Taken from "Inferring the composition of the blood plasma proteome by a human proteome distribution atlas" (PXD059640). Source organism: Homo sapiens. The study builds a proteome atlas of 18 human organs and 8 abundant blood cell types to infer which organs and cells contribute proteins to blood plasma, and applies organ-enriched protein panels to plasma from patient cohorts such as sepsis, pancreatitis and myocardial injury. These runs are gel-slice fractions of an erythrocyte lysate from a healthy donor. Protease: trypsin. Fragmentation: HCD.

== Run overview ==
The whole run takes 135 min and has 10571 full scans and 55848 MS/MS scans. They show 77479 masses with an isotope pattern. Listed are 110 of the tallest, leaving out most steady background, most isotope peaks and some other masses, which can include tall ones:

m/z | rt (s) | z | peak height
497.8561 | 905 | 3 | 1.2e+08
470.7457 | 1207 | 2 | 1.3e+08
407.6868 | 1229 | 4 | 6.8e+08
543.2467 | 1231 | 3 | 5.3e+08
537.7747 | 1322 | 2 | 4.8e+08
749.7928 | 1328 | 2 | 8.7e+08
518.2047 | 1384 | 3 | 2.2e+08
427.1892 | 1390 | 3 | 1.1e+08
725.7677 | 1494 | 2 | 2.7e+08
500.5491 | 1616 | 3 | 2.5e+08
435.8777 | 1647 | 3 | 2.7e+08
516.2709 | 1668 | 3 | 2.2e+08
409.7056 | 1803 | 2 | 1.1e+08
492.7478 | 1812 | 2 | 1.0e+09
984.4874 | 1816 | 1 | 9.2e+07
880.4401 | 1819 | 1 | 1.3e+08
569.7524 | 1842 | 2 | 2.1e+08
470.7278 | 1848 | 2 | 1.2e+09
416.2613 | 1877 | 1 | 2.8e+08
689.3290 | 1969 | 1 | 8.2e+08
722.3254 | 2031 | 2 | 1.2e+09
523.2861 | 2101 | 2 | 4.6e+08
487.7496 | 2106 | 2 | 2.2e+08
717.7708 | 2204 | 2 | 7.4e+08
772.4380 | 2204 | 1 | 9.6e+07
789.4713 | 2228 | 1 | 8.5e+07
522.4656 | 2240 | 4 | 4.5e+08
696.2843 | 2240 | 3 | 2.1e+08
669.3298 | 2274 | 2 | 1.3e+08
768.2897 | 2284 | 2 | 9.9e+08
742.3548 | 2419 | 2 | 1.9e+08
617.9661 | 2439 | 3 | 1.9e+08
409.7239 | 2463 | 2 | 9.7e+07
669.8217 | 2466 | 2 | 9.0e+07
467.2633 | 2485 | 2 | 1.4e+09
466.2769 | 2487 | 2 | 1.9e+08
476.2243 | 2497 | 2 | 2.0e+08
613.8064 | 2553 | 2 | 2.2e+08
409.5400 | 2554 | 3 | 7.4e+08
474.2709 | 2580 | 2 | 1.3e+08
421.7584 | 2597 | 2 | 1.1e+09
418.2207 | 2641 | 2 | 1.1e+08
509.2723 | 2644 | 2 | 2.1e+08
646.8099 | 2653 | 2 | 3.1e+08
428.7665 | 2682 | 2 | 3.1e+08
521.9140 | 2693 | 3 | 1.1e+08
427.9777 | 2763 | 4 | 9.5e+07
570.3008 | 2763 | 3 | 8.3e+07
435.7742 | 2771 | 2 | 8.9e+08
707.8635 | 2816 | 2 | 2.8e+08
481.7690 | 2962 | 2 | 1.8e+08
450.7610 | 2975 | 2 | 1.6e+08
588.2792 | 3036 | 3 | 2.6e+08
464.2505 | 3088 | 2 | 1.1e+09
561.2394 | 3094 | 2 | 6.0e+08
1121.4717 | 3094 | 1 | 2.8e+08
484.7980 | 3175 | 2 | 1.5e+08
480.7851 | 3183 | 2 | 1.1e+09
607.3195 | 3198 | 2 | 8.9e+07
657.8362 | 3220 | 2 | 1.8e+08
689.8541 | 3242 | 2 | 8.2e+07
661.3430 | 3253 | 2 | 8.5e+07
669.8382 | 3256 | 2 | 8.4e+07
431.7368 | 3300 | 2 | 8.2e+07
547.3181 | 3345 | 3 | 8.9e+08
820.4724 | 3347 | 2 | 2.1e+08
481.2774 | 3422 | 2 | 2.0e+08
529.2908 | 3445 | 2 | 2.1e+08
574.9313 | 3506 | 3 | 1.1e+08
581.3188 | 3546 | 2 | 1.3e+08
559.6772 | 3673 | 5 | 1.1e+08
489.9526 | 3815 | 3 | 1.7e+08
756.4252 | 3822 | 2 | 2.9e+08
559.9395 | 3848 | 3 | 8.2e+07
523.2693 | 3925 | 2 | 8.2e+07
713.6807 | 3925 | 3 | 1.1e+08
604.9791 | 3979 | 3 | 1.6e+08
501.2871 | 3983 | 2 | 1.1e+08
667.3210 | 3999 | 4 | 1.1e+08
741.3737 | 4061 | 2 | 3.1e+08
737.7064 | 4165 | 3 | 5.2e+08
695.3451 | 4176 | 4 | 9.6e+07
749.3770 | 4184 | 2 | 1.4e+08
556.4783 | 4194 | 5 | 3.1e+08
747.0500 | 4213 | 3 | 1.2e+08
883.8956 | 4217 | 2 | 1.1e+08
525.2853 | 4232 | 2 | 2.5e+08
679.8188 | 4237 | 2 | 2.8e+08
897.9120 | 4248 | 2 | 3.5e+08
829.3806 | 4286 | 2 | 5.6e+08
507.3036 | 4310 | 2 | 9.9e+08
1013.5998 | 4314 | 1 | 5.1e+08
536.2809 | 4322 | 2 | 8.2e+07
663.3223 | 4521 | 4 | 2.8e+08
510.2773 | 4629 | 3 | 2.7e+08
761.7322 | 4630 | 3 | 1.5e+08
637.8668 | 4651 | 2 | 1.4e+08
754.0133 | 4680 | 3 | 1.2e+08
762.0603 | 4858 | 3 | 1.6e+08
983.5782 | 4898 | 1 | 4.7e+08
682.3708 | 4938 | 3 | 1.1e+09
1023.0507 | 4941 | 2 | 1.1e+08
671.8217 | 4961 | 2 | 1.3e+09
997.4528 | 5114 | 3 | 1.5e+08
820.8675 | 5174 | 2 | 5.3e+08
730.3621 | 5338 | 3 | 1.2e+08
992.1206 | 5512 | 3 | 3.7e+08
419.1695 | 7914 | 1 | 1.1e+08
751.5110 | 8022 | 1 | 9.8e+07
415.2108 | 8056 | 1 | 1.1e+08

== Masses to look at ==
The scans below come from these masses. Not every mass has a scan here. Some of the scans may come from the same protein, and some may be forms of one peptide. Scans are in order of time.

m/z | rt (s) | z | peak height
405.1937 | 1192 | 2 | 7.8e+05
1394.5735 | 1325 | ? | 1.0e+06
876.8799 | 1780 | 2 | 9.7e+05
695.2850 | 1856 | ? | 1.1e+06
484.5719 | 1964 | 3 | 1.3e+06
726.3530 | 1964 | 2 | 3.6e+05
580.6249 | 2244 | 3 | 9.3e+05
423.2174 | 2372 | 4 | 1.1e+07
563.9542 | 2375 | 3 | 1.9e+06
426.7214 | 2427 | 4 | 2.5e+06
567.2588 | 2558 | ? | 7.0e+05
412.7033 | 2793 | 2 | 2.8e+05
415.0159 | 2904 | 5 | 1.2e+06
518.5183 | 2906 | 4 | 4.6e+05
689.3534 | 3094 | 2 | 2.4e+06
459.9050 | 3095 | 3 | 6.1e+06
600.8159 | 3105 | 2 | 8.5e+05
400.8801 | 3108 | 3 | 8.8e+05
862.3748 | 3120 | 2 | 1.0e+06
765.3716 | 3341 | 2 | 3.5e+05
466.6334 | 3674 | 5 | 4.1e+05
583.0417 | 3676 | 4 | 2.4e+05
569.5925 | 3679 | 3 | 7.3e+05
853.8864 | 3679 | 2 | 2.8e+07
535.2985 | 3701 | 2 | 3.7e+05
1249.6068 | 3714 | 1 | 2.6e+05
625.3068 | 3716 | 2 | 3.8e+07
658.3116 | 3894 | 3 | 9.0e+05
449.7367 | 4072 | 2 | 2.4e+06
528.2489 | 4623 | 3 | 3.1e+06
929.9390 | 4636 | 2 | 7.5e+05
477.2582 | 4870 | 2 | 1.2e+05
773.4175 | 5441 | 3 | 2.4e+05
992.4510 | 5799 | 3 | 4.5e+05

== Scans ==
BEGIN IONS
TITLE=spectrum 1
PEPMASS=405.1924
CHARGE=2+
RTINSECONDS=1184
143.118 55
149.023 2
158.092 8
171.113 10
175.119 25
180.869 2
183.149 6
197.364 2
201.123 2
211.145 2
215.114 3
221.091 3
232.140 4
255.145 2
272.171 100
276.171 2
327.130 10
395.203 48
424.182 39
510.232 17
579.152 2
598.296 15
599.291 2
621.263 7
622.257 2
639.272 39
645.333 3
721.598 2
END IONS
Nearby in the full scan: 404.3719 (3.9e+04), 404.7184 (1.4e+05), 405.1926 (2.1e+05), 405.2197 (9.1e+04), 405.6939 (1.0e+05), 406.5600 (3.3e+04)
Assigned peaks:
143.118 → a2+
158.092 → y1-NH3+
171.113 → b2+
175.119 → y1+
215.114 → y2-NH3+
221.091 → internal-YG
232.140 → y2+
395.203 → y3+
510.232 → y4+
621.263 → y5-H2O+
639.272 → y5+
Possible sequences:
- AVEDYGR (99%)
Protein: Spectrin beta chain, erythrocytic (SPTB, P11277)

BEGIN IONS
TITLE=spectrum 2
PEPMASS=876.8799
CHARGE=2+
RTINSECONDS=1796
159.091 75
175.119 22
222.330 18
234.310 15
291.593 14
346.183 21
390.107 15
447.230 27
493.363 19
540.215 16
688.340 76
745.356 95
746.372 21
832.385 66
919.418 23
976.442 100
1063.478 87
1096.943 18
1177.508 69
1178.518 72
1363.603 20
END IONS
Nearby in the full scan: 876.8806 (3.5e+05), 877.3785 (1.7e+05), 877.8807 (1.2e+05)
Assigned peaks:
159.091 → imm(W)
175.119 → y1+
346.183 → y3+
447.230 → y4+
688.340 → y7+
745.356 → y8+
832.385 → y9+
919.418 → y10+
976.442 → y11+
1063.478 → y12+
1177.508 → y13+
1178.518 → y13+ 13C
1363.603 → y14+
Possible sequences:
- SSAGSWNSGSSGPGSTGNR (99%)
Protein: Fibrinogen alpha chain (FGA, P02671)

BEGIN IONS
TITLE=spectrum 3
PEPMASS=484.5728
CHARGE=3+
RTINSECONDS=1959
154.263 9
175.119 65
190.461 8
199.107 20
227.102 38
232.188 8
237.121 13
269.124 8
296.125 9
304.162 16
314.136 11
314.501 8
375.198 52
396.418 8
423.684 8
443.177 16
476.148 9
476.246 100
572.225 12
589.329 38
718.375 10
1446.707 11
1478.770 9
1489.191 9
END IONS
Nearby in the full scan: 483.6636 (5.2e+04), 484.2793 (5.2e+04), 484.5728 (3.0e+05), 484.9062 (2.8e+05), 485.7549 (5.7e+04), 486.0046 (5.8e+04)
Assigned peaks:
175.119 → y1+
199.107 → internal-PE-CO
227.102 → internal-PE
296.125 → internal-PES-H2O
304.162 → y2+
314.136 → internal-PES
375.198 → y3+
423.684 → b7-NH3++
443.177 → internal-PESE
476.246 → y4+
589.329 → y5+
718.375 → y6+
Possible sequences:
- YKPESEELTAER (99%)
Protein: Protein disulfide-isomerase (P4HB, P07237)

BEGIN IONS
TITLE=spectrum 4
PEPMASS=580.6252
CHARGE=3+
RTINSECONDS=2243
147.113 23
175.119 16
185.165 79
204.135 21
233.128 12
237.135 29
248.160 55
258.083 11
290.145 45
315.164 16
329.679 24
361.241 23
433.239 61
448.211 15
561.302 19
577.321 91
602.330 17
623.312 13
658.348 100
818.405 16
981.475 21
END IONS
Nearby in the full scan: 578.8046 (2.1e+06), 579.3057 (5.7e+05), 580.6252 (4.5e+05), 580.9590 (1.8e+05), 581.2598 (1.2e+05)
Assigned peaks:
147.113 → y1+
204.135 → y2+
315.164 → y3-NH3+
329.679 → y6++
433.239 → y4+
561.302 → y5+
602.330 → b5+
658.348 → y6+
818.405 → b7+
981.475 → b8+
Possible sequences:
- KPYNVESYTPQTQGK (99%)
Protein: Complement component C8 beta chain (C8B, P07358)

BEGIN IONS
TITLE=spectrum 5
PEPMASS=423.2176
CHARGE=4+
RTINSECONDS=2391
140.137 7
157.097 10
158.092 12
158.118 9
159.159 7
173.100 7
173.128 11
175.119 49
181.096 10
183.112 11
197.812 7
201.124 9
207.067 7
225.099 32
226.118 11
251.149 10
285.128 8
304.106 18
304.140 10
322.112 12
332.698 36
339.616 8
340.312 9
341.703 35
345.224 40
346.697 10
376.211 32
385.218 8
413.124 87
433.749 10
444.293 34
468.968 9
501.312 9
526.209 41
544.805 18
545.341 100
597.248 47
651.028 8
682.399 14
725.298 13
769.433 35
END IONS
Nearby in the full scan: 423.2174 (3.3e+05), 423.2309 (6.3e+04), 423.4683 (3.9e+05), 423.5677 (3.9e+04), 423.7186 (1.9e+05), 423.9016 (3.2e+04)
Assigned peaks:
158.092 → y1-NH3+
173.128 → internal-TV-CO
175.119 → y1+
183.112 → internal-TV-H2O
201.124 → internal-TV
207.067 → b3++
225.099 → internal-SH
251.149 → internal-HL
332.698 → y6-H2O++
341.703 → y6++
345.224 → y3+
376.211 → y7-H2O++
385.218 → y7++
413.124 → b3+
433.749 → y8++
444.293 → y4+
526.209 → b4+
545.341 → y5+
597.248 → b5+
682.399 → y6+
725.298 → b6+
769.433 → y7+
Possible sequences:
- DC[Carbamidomethyl]HLAQVPSHTVVAR (99%)
Protein: Serotransferrin (TF, P02787)

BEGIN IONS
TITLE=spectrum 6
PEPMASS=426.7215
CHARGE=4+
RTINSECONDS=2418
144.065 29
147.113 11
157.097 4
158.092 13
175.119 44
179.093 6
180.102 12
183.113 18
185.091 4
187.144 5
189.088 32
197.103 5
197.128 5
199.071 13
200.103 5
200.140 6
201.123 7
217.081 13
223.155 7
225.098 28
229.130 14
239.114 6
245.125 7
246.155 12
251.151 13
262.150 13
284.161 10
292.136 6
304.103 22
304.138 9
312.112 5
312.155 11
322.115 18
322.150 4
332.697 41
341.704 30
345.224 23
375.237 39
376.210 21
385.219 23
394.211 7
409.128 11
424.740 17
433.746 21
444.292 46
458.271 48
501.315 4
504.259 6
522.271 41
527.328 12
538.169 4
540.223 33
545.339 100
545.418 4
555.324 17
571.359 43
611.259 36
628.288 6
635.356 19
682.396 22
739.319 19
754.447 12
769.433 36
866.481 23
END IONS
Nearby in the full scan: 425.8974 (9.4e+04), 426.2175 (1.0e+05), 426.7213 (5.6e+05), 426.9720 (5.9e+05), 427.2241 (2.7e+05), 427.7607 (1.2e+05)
Assigned peaks: no assignments
Possible sequences: no confident match

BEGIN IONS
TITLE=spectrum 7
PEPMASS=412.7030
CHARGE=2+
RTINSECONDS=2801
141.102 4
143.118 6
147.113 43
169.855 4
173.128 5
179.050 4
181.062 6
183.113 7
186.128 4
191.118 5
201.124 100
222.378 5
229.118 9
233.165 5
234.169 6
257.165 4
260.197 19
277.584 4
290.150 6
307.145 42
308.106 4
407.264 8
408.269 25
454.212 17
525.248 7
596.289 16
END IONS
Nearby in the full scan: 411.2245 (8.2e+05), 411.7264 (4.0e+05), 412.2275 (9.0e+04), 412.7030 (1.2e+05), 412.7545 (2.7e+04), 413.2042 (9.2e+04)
Assigned peaks:
147.113 → y1+
201.124 → a2+
229.118 → b2+
290.150 → internal-AAF
307.145 → y2+
308.106 → internal-FC[Carbamidomethyl]
454.212 → y3+
525.248 → y4+
596.289 → y5+
Possible sequences:
- DLAAFC[Carbamidomethyl]K (99%)
Protein: Spectrin beta chain, erythrocytic (SPTB, P11277)

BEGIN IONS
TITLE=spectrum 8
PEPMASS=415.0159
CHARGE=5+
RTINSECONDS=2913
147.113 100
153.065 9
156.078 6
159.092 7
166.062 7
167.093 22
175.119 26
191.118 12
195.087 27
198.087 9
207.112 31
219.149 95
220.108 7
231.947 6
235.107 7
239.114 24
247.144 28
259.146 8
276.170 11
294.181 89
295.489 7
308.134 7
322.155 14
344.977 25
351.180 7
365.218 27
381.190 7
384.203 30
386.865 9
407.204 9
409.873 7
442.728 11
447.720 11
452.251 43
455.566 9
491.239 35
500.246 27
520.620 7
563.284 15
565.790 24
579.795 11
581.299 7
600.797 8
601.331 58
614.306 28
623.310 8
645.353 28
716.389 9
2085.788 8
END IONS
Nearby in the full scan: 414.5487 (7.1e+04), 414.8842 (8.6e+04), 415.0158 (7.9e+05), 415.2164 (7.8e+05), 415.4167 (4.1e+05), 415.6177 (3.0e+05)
Assigned peaks:
147.113 → y1+
167.093 → internal-HG-CO
195.087 → internal-HG
207.112 → internal-SF-CO
219.149 → a2+
235.107 → internal-SF
239.114 → internal-HT
247.144 → b2+
276.170 → y2-H2O+
294.181 → y2+
351.180 → internal-HGVG
365.218 → y3+
381.190 → internal-SVHG
384.203 → b3+
386.865 → b11+++
452.251 → y4+
563.284 → y16+++
579.795 → b11++
614.306 → b12-H2O++
623.310 → b12++
Possible sequences:
- FVHTSVHGVGHSFVQSAFK (90%)
Protein: Phosphopentomutase (PGM2, Q96G03)

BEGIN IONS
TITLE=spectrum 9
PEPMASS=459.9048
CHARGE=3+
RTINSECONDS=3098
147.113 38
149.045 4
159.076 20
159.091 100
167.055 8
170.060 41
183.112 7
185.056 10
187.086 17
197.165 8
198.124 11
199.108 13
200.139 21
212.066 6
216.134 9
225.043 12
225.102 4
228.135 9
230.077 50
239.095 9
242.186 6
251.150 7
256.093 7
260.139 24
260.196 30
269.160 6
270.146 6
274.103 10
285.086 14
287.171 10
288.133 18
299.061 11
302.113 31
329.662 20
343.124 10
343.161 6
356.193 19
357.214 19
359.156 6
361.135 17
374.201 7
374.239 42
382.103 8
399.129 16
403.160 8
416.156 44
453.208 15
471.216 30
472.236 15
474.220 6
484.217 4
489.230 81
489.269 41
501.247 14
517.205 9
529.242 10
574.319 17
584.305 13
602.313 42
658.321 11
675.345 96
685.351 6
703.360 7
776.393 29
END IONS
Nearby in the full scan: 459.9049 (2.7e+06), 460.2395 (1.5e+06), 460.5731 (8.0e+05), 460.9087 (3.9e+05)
Assigned peaks:
147.113 → y1+
159.076 → internal-SA
159.091 → imm(W)
198.124 → b2-H2O+
199.108 → b2-NH3+
200.139 → internal-NL-CO
216.134 → b2+
228.135 → internal-NL
230.077 → internal-DN
242.186 → y2-H2O+
256.093 → internal-ASD-H2O
260.139 → internal-TW-CO
260.196 → y2+
269.160 → b3-H2O+
270.146 → b3-NH3+
274.103 → internal-ASD
287.171 → b3+
288.133 → internal-TW
302.113 → internal-WD
329.662 → y5-NH3++
343.161 → internal-DNL
356.193 → b4-H2O+
357.214 → y3-NH3+
361.135 → internal-SASD
374.201 → b4+
374.239 → y3+
403.160 → internal-TWD
416.156 → internal-WDN
471.216 → b5-H2O+
472.236 → y4-NH3+
489.230 → b5+
489.269 → y4+
517.205 → internal-TWDN
529.242 → internal-WDNL
574.319 → a6+
584.305 → b6-H2O+
602.313 → b6+
658.321 → y5-NH3+
675.345 → y5+
685.351 → b7-H2O+
703.360 → b7+
776.393 → y6+
Possible sequences:
- KSASDLTWDNLK (99%)
Protein: Serotransferrin (TF, P02787)

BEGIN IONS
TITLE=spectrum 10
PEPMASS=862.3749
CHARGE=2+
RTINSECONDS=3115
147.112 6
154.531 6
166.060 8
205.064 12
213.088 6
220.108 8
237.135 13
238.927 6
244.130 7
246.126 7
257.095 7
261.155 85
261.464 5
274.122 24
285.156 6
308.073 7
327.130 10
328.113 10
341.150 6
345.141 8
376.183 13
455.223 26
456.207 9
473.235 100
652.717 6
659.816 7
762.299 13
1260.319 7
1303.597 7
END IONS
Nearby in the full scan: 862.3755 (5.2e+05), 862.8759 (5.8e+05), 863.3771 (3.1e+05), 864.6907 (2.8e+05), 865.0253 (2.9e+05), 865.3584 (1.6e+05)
Assigned peaks:
147.112 → y1+
205.064 → internal-M[Oxidation]G
213.088 → internal-PN[Deamidated]
244.130 → y2-NH3+
246.126 → a2+
261.155 → y2+
274.122 → b2+
285.156 → internal-GLN
308.073 → internal-C[Carbamidomethyl]M[Oxidation]
327.130 → internal-PN[Deamidated]N
376.183 → y3+
455.223 → y4-H2O+
456.207 → y4-NH3+
473.235 → y4+
762.299 → y6+
1303.597 → y12+
Possible sequences:
- LC[Carbamidomethyl]M[Oxidation]GSGLNLC[Carbamidomethyl]EPN[Deamidated]NK (95%)
- LC[Carbamidomethyl]M[Oxidation]GSGLNLC[Carbamidomethyl]EPNN[Deamidated]K (5%)
The peaks do not settle the modification site.
Protein: Serotransferrin (TF, P02787)

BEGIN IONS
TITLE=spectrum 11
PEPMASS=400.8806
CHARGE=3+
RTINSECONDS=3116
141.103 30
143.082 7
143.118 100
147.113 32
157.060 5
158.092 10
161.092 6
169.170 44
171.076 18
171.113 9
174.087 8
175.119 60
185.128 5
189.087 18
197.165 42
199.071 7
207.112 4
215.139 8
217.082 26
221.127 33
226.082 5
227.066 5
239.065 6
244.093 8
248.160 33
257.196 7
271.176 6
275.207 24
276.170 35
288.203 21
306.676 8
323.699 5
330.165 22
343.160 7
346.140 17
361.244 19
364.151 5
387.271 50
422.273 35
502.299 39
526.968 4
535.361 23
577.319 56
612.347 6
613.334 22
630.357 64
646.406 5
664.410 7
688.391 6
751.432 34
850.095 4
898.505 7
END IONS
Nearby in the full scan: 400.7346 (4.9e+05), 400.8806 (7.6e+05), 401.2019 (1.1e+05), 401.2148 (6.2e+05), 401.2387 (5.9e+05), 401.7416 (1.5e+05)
Assigned peaks:
147.113 → y1+
174.087 → a2+
257.196 → y2-H2O+
275.207 → y2+
323.699 → y5-H2O++
422.273 → y3+
535.361 → y4+
664.410 → y5+
751.432 → y6+
898.505 → y7+
Possible sequences:
- NSTFSEIFKK (98%)
Protein: Transketolase (TKT, P29401)

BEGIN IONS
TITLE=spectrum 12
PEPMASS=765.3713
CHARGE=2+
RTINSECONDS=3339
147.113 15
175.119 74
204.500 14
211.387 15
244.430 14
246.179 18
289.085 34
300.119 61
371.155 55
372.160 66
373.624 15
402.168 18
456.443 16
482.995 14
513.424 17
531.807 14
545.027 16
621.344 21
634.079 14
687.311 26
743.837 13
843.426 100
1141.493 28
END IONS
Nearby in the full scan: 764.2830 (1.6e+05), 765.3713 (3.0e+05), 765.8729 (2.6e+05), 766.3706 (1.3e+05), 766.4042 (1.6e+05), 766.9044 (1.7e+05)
Assigned peaks:
175.119 → y1+
289.085 → b2+
402.168 → b3+
687.311 → b5+
843.426 → y8+
1141.493 → b10+
Possible sequences:
- [Formyl]-MELERPGGNEITR (40%)
Protein: Fibrinogen alpha chain (FGA, P02671), if the peptide is right

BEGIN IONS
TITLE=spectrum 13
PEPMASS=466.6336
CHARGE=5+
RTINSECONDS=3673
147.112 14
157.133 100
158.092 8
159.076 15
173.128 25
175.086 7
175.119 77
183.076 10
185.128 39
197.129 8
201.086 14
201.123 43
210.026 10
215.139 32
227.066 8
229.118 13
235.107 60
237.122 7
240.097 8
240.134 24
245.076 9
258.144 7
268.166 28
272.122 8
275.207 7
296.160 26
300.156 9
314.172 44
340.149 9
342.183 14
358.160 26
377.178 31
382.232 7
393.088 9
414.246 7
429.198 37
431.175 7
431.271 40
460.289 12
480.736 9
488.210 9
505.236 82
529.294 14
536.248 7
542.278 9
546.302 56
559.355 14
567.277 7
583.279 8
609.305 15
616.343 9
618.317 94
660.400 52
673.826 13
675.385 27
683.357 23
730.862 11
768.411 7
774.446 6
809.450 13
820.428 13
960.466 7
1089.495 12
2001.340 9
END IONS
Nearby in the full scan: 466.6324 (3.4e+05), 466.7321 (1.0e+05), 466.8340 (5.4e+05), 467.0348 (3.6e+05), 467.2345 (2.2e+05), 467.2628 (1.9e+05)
Assigned peaks:
157.133 → a2+
158.092 → y1-NH3+
175.119 → y1+
185.128 → b2+
296.160 → b3-H2O+
300.156 → internal-DLA
314.172 → b3+
340.149 → internal-LED-H2O
342.183 → y5++
358.160 → internal-LED
414.246 → y3-NH3+
429.198 → b4+
431.271 → y3+
480.736 → y7++
536.248 → y8-H2O++
542.278 → b5+
546.302 → y4+
609.305 → y9++
673.826 → y10++
683.357 → y5+
960.466 → y7+
Possible sequences:
- ALEDLAQELEKENYHDQKR (99%)
Protein: Spectrin beta chain, erythrocytic (SPTB, P11277)

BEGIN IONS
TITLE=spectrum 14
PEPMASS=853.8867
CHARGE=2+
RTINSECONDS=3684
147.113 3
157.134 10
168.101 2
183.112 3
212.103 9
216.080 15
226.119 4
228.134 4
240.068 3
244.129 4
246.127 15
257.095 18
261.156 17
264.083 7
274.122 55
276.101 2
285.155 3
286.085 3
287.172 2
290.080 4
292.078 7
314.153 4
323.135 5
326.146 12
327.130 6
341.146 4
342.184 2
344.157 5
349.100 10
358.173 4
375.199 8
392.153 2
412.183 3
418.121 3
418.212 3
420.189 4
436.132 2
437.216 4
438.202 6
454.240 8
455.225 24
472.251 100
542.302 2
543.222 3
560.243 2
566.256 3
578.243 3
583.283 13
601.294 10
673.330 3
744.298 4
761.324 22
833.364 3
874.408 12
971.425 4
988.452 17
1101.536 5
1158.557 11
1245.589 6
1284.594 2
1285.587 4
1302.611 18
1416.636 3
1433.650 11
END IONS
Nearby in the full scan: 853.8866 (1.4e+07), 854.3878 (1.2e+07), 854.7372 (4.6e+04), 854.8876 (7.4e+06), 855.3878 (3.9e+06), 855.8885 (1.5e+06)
Relative to scan 10, this peptide measures about 16.98 Da lighter. Shared peaks include that scan's b2+, y1+ and y2+.
Assigned peaks:
147.113 → y1+
212.103 → internal-PN
228.134 → internal-LN
244.129 → y2-NH3+
246.127 → a2+
261.156 → y2+
264.083 → internal-C[Carbamidomethyl]M-CO
274.122 → b2+
276.101 → internal-MGS
285.155 → internal-GLN
290.080 → internal-C[Carbamidomethyl]E
292.078 → internal-C[Carbamidomethyl]M
323.135 → internal-EPN-H2O
326.146 → internal-PNN
341.146 → internal-EPN
349.100 → internal-C[Carbamidomethyl]MG
358.173 → y3-NH3+
375.199 → y3+
436.132 → internal-C[Carbamidomethyl]MGS
454.240 → y4-H2O+
455.225 → y4-NH3+
472.251 → y4+
583.283 → y5-H2O+
601.294 → y5+
744.298 → y6-NH3+
761.324 → y6+
833.364 → b8+
874.408 → y7+
971.425 → y8-NH3+
988.452 → y8+
1101.536 → y9+
1158.557 → y10+
1245.589 → y11+
1284.594 → y12-H2O+
1285.587 → y12-NH3+
1302.611 → y12+
1416.636 → y13-NH3+
1433.650 → y13+
Possible sequences:
- LC[Carbamidomethyl]MGSGLNLC[Carbamidomethyl]EPNNK (99%)
Protein: Serotransferrin (TF, P02787)

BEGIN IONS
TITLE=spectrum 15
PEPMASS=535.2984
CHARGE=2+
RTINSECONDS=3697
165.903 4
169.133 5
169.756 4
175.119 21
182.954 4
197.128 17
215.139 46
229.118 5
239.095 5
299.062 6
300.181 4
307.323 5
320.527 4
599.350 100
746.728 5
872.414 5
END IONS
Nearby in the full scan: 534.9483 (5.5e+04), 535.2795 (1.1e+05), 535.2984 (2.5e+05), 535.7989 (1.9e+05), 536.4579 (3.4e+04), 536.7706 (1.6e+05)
Assigned peaks:
169.133 → internal-VP-CO
175.119 → y1+
197.128 → internal-VP
229.118 → b2+
300.181 → y5++
599.350 → y5+
Possible sequences:
- LDLEVVPER (85%)
Protein: Phagosome assembly factor 1 (PHAF1, Q9BSU1)

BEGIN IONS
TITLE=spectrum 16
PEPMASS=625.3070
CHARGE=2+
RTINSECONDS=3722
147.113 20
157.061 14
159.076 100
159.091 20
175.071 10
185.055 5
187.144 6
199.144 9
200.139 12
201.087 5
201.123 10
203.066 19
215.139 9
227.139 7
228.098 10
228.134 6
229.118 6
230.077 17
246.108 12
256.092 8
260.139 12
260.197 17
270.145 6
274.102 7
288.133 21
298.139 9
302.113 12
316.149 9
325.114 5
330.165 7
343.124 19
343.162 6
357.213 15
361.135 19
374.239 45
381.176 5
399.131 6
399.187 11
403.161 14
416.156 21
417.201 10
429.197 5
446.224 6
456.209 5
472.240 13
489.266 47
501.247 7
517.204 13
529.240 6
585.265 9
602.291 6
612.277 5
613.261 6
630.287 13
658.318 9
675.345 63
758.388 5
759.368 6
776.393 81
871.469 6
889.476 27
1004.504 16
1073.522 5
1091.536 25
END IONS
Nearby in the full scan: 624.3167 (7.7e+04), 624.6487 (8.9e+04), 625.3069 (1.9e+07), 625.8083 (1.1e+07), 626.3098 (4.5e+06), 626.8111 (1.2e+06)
Against scan 9, the neutral mass is about 128.09 Da lighter. The peaks in common include scan 9's y1+, y2+, y3+, y4+, y5+ and y6+. Moved by the same mass: scan 9's b3+ to 159.076 (b2+ here), b4+ to 246.108 (b3+ here), b5+ to 361.135 (b4+ here).
Assigned peaks:
147.113 → y1+
159.076 → b2+
159.091 → imm(W)
175.071 → internal-SD-CO
185.055 → internal-SD-H2O
187.144 → internal-LT-CO
200.139 → internal-NL-CO
201.123 → internal-DL-CO
203.066 → internal-SD
215.139 → internal-LT
228.098 → b3-H2O+
228.134 → internal-NL
229.118 → internal-DL
230.077 → internal-DN
246.108 → b3+
256.092 → internal-ASD-H2O
260.139 → internal-TW-CO
260.197 → y2+
274.102 → internal-ASD
288.133 → internal-TW
298.139 → internal-SDL-H2O
302.113 → internal-WD
316.149 → internal-SDL
330.165 → internal-DLT
343.124 → b4-H2O+
343.162 → internal-DNL
357.213 → y3-NH3+
361.135 → b4+
374.239 → y3+
403.161 → internal-TWD
416.156 → internal-WDN
456.209 → b5-H2O+
472.240 → y4-NH3+
489.266 → y4+
517.204 → internal-TWDN
529.240 → internal-WDNL
658.318 → y5-NH3+
675.345 → y5+
758.388 → y6-H2O+
759.368 → y6-NH3+
776.393 → y6+
871.469 → y7-H2O+
889.476 → y7+
1004.504 → y8+
1073.522 → y9-H2O+
1091.536 → y9+
Possible sequences:
- SASDLTWDNLK (99%)
Protein: Serotransferrin (TF, P02787)

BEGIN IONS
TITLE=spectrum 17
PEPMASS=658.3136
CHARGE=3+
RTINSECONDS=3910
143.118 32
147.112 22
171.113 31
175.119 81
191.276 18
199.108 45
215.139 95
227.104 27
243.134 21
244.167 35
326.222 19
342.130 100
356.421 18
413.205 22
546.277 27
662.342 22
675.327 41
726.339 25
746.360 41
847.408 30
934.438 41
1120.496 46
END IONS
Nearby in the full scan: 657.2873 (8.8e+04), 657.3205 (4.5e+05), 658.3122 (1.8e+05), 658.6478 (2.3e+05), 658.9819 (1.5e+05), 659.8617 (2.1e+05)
Assigned peaks:
143.118 → internal-GL-CO
171.113 → internal-GL
175.119 → y1+
199.108 → internal-PE-CO
215.139 → a2+
227.104 → internal-PE
243.134 → b2+
342.130 → internal-PED
546.277 → y4+
675.327 → y5+
746.360 → y6+
847.408 → y7+
934.438 → y8+
1120.496 → y10+
Possible sequences:
- ELPEDVGLDASTAESFHR (90%)
Protein: Spectrin beta chain, erythrocytic (SPTB, P11277)

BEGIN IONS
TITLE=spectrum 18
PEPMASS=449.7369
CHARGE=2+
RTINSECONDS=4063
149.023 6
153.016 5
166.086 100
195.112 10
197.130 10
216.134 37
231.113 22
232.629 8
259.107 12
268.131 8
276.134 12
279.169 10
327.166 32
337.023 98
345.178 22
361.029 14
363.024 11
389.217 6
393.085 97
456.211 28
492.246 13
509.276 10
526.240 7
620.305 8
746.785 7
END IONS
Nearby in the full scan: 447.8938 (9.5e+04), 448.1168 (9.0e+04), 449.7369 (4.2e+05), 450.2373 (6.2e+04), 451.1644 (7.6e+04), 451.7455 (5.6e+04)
Assigned peaks:
166.086 → y1+
216.134 → b2+
279.169 → y2+
327.166 → b3-H2O+
345.178 → b3+
389.217 → y3-H2O+
492.246 → b4+
620.305 → b5+
Possible sequences:
- SKEFQLF (99%)
Protein: Serotransferrin (TF, P02787)

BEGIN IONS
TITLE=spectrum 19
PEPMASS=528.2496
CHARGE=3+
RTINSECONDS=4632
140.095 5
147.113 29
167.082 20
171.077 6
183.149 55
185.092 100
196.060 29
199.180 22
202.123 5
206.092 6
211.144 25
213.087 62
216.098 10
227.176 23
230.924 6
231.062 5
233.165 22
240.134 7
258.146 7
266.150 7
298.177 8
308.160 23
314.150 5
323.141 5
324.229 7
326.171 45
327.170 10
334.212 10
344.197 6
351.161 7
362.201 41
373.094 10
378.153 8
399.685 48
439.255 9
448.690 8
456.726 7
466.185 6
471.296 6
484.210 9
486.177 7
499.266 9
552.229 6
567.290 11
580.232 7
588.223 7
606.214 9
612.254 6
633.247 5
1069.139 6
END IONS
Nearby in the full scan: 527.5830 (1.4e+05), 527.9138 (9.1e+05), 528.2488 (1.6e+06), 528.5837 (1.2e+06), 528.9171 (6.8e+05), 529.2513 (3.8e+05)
Assigned peaks: no assignments
Possible sequences: no confident match

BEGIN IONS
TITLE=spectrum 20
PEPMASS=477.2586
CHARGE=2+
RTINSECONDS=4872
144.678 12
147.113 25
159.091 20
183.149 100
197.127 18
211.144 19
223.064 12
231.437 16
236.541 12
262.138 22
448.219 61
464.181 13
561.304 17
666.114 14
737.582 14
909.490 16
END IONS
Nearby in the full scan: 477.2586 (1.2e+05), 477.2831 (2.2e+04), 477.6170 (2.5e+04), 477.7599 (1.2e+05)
Assigned peaks:
147.113 → y1+
159.091 → imm(W)
183.149 → internal-PI-CO
197.127 → a2+
211.144 → internal-PI
262.138 → y2+
448.219 → y3+
561.304 → y4+
Possible sequences:
- [Gln->pyro-Glu]-QLAPIWDK (75%)
Protein: Protein disulfide-isomerase (P4HB, P07237), if the peptide is right

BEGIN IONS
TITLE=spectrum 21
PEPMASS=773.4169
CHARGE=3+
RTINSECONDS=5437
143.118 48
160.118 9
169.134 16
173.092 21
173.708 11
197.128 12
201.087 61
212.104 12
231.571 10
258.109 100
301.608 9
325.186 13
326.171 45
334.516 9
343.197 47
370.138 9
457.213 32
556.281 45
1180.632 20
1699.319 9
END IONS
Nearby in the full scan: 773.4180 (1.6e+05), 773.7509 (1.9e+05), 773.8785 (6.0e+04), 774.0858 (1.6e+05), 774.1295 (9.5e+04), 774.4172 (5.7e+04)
Assigned peaks: no assignments
Possible sequences: unidentified

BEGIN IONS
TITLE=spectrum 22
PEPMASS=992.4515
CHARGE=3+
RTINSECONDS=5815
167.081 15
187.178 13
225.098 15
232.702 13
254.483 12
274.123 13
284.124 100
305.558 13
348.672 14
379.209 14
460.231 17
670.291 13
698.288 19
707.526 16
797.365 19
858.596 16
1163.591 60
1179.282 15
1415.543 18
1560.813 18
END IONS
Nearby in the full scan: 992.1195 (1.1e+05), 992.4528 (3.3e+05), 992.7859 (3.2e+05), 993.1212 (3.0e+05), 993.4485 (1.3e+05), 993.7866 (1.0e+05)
Assigned peaks: no assignments
Possible sequences: no reliable match

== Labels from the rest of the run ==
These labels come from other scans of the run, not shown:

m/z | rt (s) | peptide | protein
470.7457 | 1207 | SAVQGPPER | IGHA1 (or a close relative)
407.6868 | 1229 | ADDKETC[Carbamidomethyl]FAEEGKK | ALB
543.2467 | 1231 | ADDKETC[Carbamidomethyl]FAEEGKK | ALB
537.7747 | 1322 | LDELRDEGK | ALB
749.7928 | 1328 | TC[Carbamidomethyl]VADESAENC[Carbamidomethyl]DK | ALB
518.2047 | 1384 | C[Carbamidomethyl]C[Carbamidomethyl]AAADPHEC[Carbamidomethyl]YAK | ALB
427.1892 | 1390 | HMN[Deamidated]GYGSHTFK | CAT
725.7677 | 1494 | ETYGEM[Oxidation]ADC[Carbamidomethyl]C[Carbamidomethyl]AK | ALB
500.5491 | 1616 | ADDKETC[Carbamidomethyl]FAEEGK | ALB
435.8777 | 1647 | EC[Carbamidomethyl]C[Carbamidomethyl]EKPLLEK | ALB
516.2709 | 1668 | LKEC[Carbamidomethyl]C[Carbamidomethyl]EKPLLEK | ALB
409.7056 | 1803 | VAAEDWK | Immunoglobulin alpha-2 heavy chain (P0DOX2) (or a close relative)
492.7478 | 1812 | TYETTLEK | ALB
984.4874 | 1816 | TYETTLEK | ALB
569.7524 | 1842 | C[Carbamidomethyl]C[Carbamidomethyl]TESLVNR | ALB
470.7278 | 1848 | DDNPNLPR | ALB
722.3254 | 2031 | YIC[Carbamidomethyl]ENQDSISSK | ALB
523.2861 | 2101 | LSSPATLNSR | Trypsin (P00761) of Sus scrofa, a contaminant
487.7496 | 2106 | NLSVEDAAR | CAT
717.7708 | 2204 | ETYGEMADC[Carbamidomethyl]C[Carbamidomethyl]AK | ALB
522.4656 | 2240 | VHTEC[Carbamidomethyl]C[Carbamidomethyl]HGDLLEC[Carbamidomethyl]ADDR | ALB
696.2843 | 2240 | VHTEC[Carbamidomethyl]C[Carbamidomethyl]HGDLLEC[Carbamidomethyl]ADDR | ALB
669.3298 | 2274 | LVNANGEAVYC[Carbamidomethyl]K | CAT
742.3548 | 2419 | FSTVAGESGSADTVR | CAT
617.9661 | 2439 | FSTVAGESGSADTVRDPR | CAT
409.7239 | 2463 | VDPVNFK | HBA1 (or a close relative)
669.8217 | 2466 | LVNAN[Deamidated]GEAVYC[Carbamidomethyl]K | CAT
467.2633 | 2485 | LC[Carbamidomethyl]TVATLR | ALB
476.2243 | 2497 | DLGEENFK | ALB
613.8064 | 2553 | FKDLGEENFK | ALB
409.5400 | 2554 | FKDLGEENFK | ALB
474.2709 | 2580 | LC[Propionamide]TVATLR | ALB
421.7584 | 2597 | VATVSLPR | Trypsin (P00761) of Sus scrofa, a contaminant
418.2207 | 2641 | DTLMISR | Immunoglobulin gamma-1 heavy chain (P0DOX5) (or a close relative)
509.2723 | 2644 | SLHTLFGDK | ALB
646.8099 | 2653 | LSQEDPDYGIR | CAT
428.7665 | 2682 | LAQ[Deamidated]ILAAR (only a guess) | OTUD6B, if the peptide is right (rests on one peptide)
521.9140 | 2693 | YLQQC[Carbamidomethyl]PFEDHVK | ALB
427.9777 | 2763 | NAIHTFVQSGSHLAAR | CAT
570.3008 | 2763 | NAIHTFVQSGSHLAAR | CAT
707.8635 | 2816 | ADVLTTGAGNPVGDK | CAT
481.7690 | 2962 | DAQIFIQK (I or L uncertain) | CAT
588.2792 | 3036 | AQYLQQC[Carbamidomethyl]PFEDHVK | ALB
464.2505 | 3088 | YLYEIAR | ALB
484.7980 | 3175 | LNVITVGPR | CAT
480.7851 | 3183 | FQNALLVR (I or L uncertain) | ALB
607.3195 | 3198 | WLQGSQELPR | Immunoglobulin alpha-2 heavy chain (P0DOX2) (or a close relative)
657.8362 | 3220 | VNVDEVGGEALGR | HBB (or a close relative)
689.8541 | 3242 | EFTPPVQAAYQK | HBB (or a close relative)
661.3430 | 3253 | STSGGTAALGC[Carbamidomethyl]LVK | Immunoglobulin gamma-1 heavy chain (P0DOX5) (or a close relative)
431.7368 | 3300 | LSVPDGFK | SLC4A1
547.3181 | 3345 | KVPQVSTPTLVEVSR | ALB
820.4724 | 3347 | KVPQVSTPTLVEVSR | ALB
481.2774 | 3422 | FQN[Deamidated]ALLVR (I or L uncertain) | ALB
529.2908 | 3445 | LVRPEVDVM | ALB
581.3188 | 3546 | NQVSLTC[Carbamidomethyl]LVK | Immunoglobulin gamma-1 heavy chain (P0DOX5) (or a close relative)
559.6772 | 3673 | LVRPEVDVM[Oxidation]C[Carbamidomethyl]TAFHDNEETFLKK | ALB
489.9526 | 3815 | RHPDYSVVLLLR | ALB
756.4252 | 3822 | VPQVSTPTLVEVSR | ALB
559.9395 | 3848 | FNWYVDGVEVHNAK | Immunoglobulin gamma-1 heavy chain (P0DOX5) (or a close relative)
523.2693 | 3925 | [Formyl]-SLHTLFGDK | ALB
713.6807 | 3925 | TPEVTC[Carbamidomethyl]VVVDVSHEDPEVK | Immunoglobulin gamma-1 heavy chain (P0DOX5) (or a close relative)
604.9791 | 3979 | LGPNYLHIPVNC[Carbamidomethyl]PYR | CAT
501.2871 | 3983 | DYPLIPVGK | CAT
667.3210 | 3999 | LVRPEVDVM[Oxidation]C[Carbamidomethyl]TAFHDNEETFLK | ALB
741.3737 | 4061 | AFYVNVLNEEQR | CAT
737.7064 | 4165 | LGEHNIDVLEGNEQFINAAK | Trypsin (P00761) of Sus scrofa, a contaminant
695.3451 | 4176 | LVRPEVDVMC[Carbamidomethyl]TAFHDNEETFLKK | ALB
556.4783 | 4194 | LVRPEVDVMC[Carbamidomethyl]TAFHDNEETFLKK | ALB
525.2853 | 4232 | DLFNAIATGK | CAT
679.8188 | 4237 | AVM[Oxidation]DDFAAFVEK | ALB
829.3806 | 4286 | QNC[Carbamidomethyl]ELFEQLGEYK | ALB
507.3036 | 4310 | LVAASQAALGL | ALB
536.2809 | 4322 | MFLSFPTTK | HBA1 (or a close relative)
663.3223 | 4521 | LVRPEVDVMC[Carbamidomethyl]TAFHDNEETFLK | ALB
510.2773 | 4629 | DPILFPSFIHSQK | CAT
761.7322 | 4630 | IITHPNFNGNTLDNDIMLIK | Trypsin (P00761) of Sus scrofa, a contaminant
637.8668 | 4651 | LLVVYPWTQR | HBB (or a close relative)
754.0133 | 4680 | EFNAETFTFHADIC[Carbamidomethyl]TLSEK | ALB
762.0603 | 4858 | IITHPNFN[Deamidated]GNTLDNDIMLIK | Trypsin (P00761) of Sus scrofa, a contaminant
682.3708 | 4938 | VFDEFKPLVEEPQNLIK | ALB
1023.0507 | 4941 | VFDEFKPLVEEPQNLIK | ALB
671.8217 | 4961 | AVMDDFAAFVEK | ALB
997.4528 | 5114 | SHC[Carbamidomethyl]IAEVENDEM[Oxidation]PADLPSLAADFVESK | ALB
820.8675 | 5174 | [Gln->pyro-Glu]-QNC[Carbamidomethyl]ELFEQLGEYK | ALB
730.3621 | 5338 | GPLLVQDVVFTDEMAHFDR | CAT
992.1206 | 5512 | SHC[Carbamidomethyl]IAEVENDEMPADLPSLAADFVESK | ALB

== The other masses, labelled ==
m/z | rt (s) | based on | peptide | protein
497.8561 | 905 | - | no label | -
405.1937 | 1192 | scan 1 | AVEDYGR | SPTB
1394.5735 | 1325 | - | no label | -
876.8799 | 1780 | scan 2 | SSAGSWNSGSSGPGSTGNR | FGA
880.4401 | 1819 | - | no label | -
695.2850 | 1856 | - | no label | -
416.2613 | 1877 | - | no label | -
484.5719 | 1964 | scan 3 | YKPESEELTAER | P4HB
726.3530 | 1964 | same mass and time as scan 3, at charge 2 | YKPESEELTAER | P4HB
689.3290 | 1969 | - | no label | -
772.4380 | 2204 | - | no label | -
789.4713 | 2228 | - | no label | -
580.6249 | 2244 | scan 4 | KPYNVESYTPQTQGK | C8B
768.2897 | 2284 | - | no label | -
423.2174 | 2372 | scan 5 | DC[Carbamidomethyl]HLAQVPSHTVVAR | TF
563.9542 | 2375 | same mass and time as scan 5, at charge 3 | DC[Carbamidomethyl]HLAQVPSHTVVAR | TF
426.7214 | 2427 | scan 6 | no label | -
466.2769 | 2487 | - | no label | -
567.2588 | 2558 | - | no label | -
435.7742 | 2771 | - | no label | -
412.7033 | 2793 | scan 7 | DLAAFC[Carbamidomethyl]K | SPTB
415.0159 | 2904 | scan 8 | FVHTSVHGVGHSFVQSAFK | PGM2
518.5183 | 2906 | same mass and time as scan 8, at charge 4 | FVHTSVHGVGHSFVQSAFK | PGM2
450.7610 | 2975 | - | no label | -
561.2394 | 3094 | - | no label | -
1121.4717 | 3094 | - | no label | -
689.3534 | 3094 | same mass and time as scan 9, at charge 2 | KSASDLTWDNLK | TF
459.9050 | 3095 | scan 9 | KSASDLTWDNLK | TF
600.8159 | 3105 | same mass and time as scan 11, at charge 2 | NSTFSEIFKK | TKT
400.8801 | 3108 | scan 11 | NSTFSEIFKK | TKT
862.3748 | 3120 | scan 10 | LC[Carbamidomethyl]M[Oxidation]GSGLNLC[Carbamidomethyl]EPN[Deamidated]NK (site uncertain) | TF
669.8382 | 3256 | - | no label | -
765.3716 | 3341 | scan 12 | [Formyl]-MELERPGGNEITR (only a guess) | FGA, if the peptide is right
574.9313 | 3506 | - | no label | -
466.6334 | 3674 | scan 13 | ALEDLAQELEKENYHDQKR | SPTB
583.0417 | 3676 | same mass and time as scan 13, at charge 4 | ALEDLAQELEKENYHDQKR | SPTB
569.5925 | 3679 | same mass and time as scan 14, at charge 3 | LC[Carbamidomethyl]MGSGLNLC[Carbamidomethyl]EPNNK | TF
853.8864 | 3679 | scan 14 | LC[Carbamidomethyl]MGSGLNLC[Carbamidomethyl]EPNNK | TF
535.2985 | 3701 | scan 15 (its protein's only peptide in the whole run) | LDLEVVPER | PHAF1 (rests on one peptide)
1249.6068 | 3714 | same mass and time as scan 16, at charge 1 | SASDLTWDNLK | TF
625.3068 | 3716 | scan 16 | SASDLTWDNLK | TF
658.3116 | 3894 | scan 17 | ELPEDVGLDASTAESFHR | SPTB
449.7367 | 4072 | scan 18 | SKEFQLF | TF
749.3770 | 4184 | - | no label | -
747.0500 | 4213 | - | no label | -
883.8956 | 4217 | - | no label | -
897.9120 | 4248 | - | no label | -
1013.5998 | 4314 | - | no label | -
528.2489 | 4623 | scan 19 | no label | -
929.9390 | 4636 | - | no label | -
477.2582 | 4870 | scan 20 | [Gln->pyro-Glu]-QLAPIWDK (uncertain) | P4HB, if the peptide is right
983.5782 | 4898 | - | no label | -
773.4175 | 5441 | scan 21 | no label | -
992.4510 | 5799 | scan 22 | no label | -
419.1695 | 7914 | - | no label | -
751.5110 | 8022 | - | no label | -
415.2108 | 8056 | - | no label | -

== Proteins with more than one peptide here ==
- Scans 1, 7, 13 and 17: 4 peptides of Spectrin beta chain, erythrocytic (SPTB, P11277). These scans cover residues 480-498, 730-736, 1632-1638 and 1819-1836 of its 2137 residues.
- Scans 5, 9, 10, 14, 16 and 18: 5 peptides of Serotransferrin (TF, P02787). These scans cover residues 259-273, 298-304, 453-464 and 516-530 of its 698 residues.